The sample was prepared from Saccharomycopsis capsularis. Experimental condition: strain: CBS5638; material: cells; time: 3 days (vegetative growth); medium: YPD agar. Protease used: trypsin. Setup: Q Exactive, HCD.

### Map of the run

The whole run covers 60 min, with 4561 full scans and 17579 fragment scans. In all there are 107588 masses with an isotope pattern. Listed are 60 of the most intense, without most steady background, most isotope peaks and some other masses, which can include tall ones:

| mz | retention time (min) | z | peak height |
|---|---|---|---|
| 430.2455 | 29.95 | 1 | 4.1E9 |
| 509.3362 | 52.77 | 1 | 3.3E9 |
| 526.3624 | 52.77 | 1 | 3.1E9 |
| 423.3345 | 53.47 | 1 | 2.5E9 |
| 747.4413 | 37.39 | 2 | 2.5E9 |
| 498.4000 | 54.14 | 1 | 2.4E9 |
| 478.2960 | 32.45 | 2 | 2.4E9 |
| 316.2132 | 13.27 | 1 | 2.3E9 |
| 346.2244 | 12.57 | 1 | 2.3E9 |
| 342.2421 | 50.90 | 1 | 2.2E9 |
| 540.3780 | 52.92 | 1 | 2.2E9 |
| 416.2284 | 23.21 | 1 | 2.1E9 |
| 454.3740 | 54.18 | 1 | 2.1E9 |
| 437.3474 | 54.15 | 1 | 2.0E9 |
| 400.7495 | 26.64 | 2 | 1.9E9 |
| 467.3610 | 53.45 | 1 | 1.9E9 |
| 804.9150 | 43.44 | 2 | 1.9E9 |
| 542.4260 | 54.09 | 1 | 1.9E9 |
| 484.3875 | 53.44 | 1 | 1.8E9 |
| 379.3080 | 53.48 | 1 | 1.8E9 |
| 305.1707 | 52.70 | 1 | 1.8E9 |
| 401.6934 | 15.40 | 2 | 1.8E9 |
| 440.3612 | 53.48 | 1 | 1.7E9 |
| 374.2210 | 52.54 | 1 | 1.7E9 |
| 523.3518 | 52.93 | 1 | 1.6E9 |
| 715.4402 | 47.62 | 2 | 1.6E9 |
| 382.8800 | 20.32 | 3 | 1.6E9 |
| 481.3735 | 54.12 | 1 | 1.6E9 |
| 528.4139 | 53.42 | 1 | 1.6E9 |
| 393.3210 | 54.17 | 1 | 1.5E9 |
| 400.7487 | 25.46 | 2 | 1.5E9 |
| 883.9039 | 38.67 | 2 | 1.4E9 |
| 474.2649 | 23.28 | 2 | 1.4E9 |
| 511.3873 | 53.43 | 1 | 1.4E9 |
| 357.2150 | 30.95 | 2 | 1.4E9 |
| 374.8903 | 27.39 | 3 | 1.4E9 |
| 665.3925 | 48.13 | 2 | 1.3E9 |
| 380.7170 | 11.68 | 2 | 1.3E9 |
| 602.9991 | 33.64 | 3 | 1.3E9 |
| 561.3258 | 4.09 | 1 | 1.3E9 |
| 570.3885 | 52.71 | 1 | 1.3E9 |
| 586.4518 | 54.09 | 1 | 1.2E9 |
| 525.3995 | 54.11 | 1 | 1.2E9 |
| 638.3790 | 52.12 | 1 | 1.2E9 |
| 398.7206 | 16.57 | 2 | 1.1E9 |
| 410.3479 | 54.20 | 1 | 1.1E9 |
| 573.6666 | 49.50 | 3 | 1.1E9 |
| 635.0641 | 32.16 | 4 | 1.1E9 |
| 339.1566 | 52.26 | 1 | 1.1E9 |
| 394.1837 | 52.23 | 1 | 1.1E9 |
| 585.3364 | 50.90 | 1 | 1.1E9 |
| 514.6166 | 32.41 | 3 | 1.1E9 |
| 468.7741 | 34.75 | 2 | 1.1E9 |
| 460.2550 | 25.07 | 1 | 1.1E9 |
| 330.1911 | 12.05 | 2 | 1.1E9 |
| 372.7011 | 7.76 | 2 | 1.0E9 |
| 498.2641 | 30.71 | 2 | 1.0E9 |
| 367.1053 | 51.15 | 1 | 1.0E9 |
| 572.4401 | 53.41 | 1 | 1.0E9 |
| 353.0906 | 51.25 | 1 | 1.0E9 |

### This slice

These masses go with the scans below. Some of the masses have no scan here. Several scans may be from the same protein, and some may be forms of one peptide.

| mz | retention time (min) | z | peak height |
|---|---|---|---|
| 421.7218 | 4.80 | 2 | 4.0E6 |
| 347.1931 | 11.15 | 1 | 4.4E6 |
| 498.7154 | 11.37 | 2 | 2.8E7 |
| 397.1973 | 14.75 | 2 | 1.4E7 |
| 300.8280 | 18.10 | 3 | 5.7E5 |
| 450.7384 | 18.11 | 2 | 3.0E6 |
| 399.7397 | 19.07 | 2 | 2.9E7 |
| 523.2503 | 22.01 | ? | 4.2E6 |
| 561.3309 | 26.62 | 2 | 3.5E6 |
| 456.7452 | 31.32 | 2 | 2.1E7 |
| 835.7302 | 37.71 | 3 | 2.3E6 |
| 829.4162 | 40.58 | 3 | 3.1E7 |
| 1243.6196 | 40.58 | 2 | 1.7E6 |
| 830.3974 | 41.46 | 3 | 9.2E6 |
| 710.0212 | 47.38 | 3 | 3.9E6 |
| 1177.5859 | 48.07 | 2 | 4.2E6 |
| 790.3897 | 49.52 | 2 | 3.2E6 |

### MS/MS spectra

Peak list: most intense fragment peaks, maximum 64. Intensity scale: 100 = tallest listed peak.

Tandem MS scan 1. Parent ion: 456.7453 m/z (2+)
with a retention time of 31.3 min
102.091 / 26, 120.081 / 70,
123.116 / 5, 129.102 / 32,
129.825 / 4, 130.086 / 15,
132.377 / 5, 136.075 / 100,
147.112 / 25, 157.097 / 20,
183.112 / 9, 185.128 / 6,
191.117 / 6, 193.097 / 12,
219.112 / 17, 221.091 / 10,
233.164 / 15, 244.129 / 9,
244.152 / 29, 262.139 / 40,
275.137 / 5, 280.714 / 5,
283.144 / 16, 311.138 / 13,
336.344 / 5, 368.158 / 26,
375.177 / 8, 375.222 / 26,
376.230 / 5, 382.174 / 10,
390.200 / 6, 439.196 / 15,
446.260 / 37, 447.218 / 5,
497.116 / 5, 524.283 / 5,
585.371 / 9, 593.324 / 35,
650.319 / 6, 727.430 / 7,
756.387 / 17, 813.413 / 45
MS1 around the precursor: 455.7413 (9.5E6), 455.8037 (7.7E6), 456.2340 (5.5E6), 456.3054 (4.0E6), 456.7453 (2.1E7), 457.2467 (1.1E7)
Best hit: VGYFALDK [99%]
Peaks accounted for:
147.112: y1
262.139: y2
375.222: y3
446.260: y4
593.324: y5
756.387: y6
813.413: y7
157.097: b2
130.086: y1-NH3
244.129: y2-H2O
129.102: a2
185.128: internal-AL
191.117: internal-FA-CO
193.097: internal-GY-CO
219.112: internal-FA
221.091: internal-GY
283.144: internal-YF-CO
311.138: internal-YF
368.158: internal-GYF
382.174: internal-YFA
439.196: internal-GYFA
120.081: F immonium
136.075: Y immonium

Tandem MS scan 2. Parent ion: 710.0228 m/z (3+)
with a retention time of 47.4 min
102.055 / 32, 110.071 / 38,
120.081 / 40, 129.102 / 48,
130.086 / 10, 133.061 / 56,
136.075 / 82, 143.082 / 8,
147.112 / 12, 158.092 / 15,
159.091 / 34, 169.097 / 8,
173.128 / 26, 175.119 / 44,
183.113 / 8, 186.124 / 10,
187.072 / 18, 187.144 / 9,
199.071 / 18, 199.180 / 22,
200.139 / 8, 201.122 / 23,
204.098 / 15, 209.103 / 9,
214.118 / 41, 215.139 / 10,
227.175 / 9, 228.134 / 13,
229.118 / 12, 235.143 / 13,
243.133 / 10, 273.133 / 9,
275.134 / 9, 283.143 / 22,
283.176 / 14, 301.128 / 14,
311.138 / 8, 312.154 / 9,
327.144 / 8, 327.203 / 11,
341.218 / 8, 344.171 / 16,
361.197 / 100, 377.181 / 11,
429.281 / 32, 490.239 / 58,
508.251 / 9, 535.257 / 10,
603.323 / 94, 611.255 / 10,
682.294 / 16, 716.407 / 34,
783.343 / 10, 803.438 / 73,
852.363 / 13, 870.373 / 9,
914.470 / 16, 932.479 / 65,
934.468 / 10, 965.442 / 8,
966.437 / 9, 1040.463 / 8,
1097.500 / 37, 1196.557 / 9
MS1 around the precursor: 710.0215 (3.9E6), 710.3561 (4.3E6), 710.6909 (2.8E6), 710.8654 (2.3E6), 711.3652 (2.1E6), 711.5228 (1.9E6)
Best hit: [Delta:H(2)C(2)]-YFHHATSLGGVESLIEWR [45%]
Peaks accounted for:
175.119: y1
361.197: y2
490.239: y3
603.323: y4
716.407: y5
803.438: y6
932.479: y7
158.092: y1-NH3
344.171: y2-NH3
914.470: y7-H2O
173.128: internal-SL-CO
183.113: internal-SL-H2O
199.180: internal-LI-CO
201.122: internal-SL
209.103: internal-HA
214.118: internal-GGV
215.139: internal-IE-CO
227.175: internal-LI
228.134: internal-LGG
229.118: internal-VE
243.133: internal-IE
327.203: internal-LGGV
102.055: E immonium
110.071: H immonium
120.081: F immonium
136.075: Y immonium
159.091: W immonium

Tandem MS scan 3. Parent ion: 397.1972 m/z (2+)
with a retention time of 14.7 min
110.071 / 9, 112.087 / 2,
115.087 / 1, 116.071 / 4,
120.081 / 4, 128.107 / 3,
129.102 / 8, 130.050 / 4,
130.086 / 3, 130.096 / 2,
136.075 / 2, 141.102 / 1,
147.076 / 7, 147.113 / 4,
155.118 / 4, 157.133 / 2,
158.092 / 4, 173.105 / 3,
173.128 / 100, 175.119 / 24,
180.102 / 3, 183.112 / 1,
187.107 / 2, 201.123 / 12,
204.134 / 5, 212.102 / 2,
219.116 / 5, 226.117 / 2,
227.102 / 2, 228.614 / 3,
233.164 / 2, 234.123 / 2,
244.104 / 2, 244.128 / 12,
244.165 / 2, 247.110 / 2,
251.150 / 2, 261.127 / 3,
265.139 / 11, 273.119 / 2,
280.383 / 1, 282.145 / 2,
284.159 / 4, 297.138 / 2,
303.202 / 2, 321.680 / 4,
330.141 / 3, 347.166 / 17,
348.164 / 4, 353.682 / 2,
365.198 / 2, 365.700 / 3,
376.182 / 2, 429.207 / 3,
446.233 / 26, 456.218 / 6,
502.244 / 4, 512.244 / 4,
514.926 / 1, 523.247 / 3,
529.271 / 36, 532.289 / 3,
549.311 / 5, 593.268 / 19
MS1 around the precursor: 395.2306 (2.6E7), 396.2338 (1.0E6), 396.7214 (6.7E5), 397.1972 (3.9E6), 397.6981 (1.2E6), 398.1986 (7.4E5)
Best hit: SIM[Oxidation]VGDR [99%]
Peaks accounted for:
175.119: y1
347.166: y3
446.233: y4
593.268: y5
297.138: y5++
353.682: y6++
201.123: b2
158.092: y1-NH3
273.119: y2-NH3
330.141: y3-NH3
429.207: y4-NH3
529.271: y5-CH4SO
265.139: y5-CH4SO++
321.680: y6-CH4SO++
183.112: b2-H2O
284.159: b3-CH4SO
173.128: a2
365.198: precursor-CH4SO++
219.116: internal-M[Oxidation]V-CO
247.110: internal-M[Oxidation]V
261.127: internal-IM[Oxidation]
112.087: R-NH3 immonium

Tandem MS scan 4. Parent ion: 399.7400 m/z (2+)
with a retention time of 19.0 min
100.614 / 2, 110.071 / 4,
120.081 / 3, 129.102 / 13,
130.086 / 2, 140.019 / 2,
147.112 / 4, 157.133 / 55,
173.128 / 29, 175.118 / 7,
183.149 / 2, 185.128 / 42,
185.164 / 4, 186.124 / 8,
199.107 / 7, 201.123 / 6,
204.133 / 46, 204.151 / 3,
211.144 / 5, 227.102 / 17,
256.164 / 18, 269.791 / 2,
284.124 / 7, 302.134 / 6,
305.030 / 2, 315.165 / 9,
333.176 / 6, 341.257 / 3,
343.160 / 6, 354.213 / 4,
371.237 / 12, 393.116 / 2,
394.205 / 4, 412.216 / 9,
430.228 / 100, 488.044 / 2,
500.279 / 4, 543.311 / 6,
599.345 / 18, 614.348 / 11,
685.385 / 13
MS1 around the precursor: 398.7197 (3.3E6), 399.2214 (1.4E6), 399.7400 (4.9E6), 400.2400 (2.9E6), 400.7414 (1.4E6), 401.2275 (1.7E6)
Best hit: LAAIPEGK [99%]
Peaks accounted for:
147.112: y1
204.133: y2
333.176: y3
430.228: y4
543.311: y5
614.348: y6
685.385: y7
185.128: b2
256.164: b3
129.102: y1-H2O
130.086: y1-NH3
186.124: y2-H2O
315.165: y3-H2O
412.216: y4-H2O
157.133: a2
183.149: internal-IP-CO
199.107: internal-PE-CO
211.144: internal-IP
227.102: internal-PE
284.124: internal-PEG

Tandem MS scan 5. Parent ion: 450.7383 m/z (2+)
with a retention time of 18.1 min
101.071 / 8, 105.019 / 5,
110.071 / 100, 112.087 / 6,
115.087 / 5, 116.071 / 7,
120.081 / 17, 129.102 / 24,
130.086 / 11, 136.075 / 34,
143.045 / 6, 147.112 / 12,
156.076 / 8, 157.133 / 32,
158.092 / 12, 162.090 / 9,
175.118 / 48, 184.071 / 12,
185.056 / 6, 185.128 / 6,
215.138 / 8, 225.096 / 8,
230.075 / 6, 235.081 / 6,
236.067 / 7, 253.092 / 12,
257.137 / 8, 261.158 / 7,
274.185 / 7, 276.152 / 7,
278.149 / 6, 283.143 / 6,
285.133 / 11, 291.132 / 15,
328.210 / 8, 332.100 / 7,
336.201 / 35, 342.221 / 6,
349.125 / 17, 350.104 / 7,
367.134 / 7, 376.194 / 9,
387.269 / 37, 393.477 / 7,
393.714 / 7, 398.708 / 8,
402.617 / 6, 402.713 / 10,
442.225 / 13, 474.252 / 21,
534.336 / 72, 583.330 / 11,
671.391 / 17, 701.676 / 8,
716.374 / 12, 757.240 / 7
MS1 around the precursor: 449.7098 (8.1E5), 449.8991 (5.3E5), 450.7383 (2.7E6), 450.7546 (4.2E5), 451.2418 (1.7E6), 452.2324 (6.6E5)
Best hit: NDHFIVR [99%]
Peaks accounted for:
175.118: y1
274.185: y2
387.269: y3
534.336: y4
671.391: y5
336.201: y5++
393.714: y6++
230.075: b2
367.134: b3
158.092: y1-NH3
349.125: b3-H2O
350.104: b3-NH3
442.225: precursor-NH3++
225.096: internal-DH-CO
253.092: internal-DH
257.137: internal-HF-CO
261.158: internal-FI
285.133: internal-HF
110.071: H immonium
112.087: R-NH3 immonium
120.081: F immonium

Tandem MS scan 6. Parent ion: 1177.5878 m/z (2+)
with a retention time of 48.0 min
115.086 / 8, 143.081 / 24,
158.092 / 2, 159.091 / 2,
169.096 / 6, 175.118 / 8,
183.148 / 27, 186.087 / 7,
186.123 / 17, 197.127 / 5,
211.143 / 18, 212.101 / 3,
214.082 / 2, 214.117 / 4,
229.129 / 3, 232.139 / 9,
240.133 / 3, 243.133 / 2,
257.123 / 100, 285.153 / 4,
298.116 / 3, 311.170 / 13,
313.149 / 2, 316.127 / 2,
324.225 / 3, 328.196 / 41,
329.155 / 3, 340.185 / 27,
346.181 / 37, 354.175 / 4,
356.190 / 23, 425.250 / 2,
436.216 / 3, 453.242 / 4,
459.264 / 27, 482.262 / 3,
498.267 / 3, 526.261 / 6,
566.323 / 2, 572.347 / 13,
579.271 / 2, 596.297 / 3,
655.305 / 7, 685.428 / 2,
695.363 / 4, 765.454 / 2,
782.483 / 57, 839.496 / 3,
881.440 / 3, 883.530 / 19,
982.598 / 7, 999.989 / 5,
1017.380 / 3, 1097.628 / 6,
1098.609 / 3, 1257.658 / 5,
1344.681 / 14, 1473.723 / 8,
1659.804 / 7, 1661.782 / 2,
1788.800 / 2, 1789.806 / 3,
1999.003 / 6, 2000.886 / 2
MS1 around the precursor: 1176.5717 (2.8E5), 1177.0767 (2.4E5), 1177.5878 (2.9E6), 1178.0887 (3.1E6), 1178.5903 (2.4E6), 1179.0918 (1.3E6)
Best hit: AANVPIEWESC[Carbamidomethyl]DVTPLLINGR [99%]
Peaks accounted for:
175.118: y1
232.139: y2
346.181: y3
459.264: y4
572.347: y5
685.428: y6
782.483: y7
883.530: y8
982.598: y9
1097.628: y10
1257.658: y11
1344.681: y12
1473.723: y13
1659.804: y14
999.989: y17++
143.081: b2
257.123: b3
356.190: b4
453.242: b5
566.323: b6
695.363: b7
881.440: b8
158.092: y1-NH3
329.155: y3-NH3
765.454: y7-NH3
436.216: b5-NH3
115.086: a2
229.129: a3
328.196: a4
425.250: a5
183.148: internal-PI-CO
186.087: internal-AN
186.123: internal-NV-CO
197.127: internal-VP
211.143: internal-PI
214.117: internal-NV
243.133: internal-IE
285.153: internal-ANV
298.116: internal-EW-H2O
311.170: internal-NVP
316.127: internal-EW
324.225: internal-PLL
340.185: internal-PIE
526.261: internal-PIEW
655.305: internal-PIEWE
159.091: W immonium

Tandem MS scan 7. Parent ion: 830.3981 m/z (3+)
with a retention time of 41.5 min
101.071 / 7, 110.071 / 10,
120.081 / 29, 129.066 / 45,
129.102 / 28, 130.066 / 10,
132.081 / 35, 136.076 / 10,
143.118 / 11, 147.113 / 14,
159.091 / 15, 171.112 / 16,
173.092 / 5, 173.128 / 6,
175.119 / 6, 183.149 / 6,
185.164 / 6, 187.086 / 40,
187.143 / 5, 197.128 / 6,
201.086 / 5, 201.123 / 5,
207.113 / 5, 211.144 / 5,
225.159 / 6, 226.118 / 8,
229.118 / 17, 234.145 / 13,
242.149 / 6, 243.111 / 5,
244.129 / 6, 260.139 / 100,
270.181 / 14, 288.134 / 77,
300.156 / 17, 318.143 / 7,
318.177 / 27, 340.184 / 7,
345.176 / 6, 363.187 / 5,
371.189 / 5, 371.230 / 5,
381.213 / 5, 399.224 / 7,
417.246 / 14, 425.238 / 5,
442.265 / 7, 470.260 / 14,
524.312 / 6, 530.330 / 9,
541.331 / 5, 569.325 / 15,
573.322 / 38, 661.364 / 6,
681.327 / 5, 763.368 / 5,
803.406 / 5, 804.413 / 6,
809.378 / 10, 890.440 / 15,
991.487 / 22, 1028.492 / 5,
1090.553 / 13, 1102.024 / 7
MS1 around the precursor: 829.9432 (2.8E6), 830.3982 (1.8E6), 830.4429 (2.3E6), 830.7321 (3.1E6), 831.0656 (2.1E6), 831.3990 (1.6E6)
Best hit: TWFSTVNQHANDDAQLMLVGNK [90%]
Peaks accounted for:
147.113: y1
318.177: y3
417.246: y4
530.330: y5
661.364: y6
763.368: y14++
288.134: b2
129.102: y1-H2O
244.129: y2-NH3
260.139: a2
270.181: internal-LVG
101.071: Q immonium
110.071: H immonium
120.081: F immonium
159.091: W immonium

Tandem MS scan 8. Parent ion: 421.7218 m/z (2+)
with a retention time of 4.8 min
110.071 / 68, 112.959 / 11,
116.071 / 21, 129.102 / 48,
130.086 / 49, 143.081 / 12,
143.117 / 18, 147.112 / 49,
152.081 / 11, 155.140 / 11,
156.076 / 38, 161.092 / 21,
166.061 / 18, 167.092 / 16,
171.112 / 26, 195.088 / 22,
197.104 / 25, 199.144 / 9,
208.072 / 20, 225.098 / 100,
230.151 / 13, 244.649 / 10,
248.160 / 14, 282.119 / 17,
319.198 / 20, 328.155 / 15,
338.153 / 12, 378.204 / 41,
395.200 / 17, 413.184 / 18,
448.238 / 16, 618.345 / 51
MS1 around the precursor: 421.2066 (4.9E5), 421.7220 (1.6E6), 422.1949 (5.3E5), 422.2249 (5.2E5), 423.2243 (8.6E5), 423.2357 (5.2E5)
Best hit: SHGIEATK [99%]
Peaks accounted for:
147.112: y1
248.160: y2
319.198: y3
448.238: y4
618.345: y6
378.204: y7++
225.098: b2
282.119: b3
395.200: b4
129.102: y1-H2O
130.086: y1-NH3
230.151: y2-H2O
197.104: a2
143.117: internal-GI-CO
167.092: internal-HG-CO
171.112: internal-GI
195.088: internal-HG
110.071: H immonium

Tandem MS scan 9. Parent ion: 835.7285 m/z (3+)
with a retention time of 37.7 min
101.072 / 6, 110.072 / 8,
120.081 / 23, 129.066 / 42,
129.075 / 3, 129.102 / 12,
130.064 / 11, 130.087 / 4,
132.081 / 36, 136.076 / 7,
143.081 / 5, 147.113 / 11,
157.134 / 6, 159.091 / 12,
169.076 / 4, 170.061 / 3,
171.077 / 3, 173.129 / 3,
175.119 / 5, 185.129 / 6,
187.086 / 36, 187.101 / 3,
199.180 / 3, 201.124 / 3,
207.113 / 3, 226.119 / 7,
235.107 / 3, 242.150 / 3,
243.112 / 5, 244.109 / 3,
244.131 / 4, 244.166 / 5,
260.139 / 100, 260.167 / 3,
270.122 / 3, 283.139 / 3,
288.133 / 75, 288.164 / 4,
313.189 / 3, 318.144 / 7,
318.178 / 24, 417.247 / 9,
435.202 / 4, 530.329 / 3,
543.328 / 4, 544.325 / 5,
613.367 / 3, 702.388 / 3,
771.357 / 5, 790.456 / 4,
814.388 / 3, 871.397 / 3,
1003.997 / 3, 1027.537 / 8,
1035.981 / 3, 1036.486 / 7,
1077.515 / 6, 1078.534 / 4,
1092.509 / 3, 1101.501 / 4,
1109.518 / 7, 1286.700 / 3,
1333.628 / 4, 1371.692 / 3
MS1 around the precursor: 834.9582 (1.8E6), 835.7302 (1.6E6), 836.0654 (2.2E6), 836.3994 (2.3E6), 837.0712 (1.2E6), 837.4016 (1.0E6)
Relative to scan 7, this peptide measures about 15.99 Da heavier. Recurring here: that scan's b2, y1, y3, y4 and y5. Shifted by that mass, divided by the ion's charge: scan 7's y14++ to 771.357.
Best hit: TWFSTVNQHANDDAQLM[Oxidation]LVGNK [90%]
Peaks accounted for:
147.113: y1
318.178: y3
417.247: y4
530.329: y5
790.456: y7
1333.628: y12
771.357: y14++
1035.981: y19++
1109.518: y20++
288.133: b2
435.202: b3
1101.501: b9
129.102: y1-H2O
130.087: y1-NH3
244.131: y2-NH3
613.367: y6-CH4SO
1003.997: y19-CH4SO++
270.122: b2-H2O
260.139: a2
173.129: internal-TV-CO
201.124: internal-TV
207.113: internal-FS-CO
235.107: internal-FS
242.150: internal-QL
313.189: internal-AQL
101.072: Q immonium
110.072: H immonium
120.081: F immonium
159.091: W immonium
1036.486: y19++ 13C

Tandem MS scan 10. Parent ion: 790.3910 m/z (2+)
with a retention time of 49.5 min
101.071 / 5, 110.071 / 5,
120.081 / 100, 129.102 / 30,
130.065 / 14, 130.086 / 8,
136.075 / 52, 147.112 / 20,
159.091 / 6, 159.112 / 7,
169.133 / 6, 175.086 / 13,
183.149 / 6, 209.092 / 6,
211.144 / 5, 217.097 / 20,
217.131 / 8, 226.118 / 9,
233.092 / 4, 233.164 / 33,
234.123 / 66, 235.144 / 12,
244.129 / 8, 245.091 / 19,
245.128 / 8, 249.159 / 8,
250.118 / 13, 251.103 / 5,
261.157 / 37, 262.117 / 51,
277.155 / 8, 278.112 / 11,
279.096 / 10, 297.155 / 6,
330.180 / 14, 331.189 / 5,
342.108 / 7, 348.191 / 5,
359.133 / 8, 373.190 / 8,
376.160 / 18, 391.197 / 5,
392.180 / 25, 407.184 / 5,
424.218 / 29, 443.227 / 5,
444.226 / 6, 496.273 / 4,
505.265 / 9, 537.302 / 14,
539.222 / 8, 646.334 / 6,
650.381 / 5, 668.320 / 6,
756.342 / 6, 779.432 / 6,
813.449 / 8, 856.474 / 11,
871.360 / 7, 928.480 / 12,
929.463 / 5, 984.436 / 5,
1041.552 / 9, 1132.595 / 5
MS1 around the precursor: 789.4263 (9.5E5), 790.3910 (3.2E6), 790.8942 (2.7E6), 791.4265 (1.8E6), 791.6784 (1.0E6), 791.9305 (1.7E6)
Best hit: NFNYIDYLIYNK [99%]
Peaks accounted for:
147.112: y1
261.157: y2
424.218: y3
537.302: y4
650.381: y5
813.449: y6
928.480: y7
1041.552: y8
262.117: b2
376.160: b3
539.222: b4
129.102: y1-H2O
130.086: y1-NH3
244.129: y2-NH3
245.091: b2-NH3
359.133: b3-NH3
234.123: a2
249.159: internal-YI-CO
250.118: internal-NY-CO
251.103: internal-DY-CO
277.155: internal-YI
278.112: internal-NY
279.096: internal-DY
391.197: internal-NYI
392.180: internal-YID
505.265: internal-IDYL
120.081: F immonium
136.075: Y immonium

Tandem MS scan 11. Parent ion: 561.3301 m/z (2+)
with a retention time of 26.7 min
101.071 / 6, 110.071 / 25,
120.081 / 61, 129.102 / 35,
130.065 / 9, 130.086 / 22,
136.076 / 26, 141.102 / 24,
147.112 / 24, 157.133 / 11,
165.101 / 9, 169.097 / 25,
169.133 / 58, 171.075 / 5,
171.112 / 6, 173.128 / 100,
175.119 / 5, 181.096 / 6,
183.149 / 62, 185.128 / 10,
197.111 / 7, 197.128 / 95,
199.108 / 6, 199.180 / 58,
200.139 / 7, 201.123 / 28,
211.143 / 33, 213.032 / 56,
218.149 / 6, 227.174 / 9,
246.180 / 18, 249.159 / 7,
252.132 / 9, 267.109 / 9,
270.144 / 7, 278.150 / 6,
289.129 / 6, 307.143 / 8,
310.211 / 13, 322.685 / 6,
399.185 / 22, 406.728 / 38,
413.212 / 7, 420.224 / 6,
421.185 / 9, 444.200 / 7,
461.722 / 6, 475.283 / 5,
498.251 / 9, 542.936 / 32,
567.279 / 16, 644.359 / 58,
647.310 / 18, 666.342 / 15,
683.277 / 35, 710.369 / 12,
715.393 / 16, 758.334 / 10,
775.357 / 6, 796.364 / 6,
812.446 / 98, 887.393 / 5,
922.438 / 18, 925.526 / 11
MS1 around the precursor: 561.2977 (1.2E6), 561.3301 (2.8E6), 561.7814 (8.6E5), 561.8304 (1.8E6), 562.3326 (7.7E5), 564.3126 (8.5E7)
Best hit: VPLPAPTAEVK [99%]
Peaks accounted for:
147.112: y1
246.180: y2
644.359: y6
322.685: y6++
715.393: y7
812.446: y8
406.728: y8++
925.526: y9
197.128: b2
310.211: b3
129.102: y1-H2O
130.086: y1-NH3
169.133: a2
252.132: internal-APT-H2O
270.144: internal-APT
399.185: internal-PTAE
498.251: internal-PTAEV
567.279: internal-PAPTAE

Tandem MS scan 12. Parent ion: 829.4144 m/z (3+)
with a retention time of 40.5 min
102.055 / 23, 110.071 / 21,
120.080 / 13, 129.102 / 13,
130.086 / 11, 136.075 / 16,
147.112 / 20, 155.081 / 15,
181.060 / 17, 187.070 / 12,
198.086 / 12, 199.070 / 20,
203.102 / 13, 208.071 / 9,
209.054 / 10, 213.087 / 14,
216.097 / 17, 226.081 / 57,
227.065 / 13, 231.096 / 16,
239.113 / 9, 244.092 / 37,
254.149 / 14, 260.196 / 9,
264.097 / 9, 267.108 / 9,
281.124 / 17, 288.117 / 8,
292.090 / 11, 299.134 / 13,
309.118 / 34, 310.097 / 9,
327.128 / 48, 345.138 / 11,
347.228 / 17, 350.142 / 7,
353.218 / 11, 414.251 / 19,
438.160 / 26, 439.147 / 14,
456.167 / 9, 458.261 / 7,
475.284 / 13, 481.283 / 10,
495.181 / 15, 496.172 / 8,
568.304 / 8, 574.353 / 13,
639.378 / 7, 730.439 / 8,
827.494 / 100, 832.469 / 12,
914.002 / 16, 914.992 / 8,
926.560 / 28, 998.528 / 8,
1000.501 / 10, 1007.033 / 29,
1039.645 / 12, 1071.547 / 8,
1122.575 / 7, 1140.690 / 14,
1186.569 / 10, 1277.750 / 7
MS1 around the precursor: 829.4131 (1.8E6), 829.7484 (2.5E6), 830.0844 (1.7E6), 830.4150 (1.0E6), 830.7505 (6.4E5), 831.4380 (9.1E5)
Best hit: ENTEGEYSGIEHTIVPGVVQSIK [99%]
Peaks accounted for:
147.112: y1
260.196: y2
347.228: y3
475.284: y4
574.353: y5
730.439: y7
827.494: y8
414.251: y8++
926.560: y9
1039.645: y10
1140.690: y11
1277.750: y12
639.378: y12++
832.469: y16++
914.002: y17++
1007.033: y19++
1071.547: y20++
244.092: b2
345.138: b3
129.102: y1-H2O
130.086: y1-NH3
458.261: y4-NH3
998.528: y19-NH3++
226.081: b2-H2O
227.065: b2-NH3
327.128: b3-H2O
456.167: b4-H2O
102.055: a1
216.097: a2
155.081: internal-PG
187.070: internal-EG
203.102: internal-TE-CO
213.087: internal-TE-H2O
231.096: internal-TE
239.113: internal-HT
254.149: internal-VPG
267.108: internal-EH
288.117: internal-TEG
353.218: internal-VPGV
568.304: internal-PGVVQS
110.071: H immonium
136.075: Y immonium

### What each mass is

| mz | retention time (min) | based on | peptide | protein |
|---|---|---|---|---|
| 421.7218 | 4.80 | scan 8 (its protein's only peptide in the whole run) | SHGIEATK | T-complex protein 1 subunit epsilon (A0AAV5QS21) (rests on one peptide) |
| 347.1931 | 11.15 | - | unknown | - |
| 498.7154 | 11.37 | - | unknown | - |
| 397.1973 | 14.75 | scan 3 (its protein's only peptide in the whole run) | SIM[Oxidation]VGDR | 4-nitrophenylphosphatase (A0AAV5QUI3) (rests on one peptide) |
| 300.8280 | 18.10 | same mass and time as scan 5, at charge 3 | NDHFIVR | AAA family ATPase (A0AAV5QSQ0) |
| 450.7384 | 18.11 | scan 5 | NDHFIVR | AAA family ATPase (A0AAV5QSQ0) |
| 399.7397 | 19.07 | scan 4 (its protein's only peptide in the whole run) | LAAIPEGK | Cytochrome b-c1 complex subunit Rieske, mitochondrial (A0AAV5QR28) (rests on one peptide) |
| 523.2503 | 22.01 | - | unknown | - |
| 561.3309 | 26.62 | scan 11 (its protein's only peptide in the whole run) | VPLPAPTAEVK | Ribosome-recycling factor, mitochondrial (A0AAV5QN24) (rests on one peptide) |
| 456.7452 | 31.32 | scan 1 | VGYFALDK | glutamine--tRNA ligase (A0AAV5QQR1) |
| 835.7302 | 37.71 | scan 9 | TWFSTVNQHANDDAQLM[Oxidation]LVGNK | Ras-related protein SEC4 (A0AAV5QJ68) |
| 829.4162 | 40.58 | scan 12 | ENTEGEYSGIEHTIVPGVVQSIK | Isocitrate dehydrogenase [NAD] subunit 2, mitochondrial (A0AAV5QGK1) |
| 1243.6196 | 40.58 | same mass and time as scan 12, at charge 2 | ENTEGEYSGIEHTIVPGVVQSIK | Isocitrate dehydrogenase [NAD] subunit 2, mitochondrial (A0AAV5QGK1) |
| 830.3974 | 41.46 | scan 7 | TWFSTVNQHANDDAQLMLVGNK | Ras-related protein SEC4 (A0AAV5QJ68) |
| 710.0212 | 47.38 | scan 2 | [Delta:H(2)C(2)]-YFHHATSLGGVESLIEWR (only a guess) | Cystathionine beta-lyase (A0AAV5QS07), if the peptide is right |
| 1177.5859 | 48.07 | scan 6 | AANVPIEWESC[Carbamidomethyl]DVTPLLINGR | Isocitrate dehydrogenase [NAD] subunit 2, mitochondrial (A0AAV5QGK1) |
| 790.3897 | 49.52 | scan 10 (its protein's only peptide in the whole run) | NFNYIDYLIYNK | Mtc1 protein (A0AAV5QLV5) (rests on one peptide) |

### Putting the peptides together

- Scans 6 and 12: 2 peptides of Isocitrate dehydrogenase [NAD] subunit 2, mitochondrial (DASC09_009100, A0AAV5QGK1, Saccharomycopsis crataegensis). These scans cover residues 59-79 and 149-171 of its 366 residues.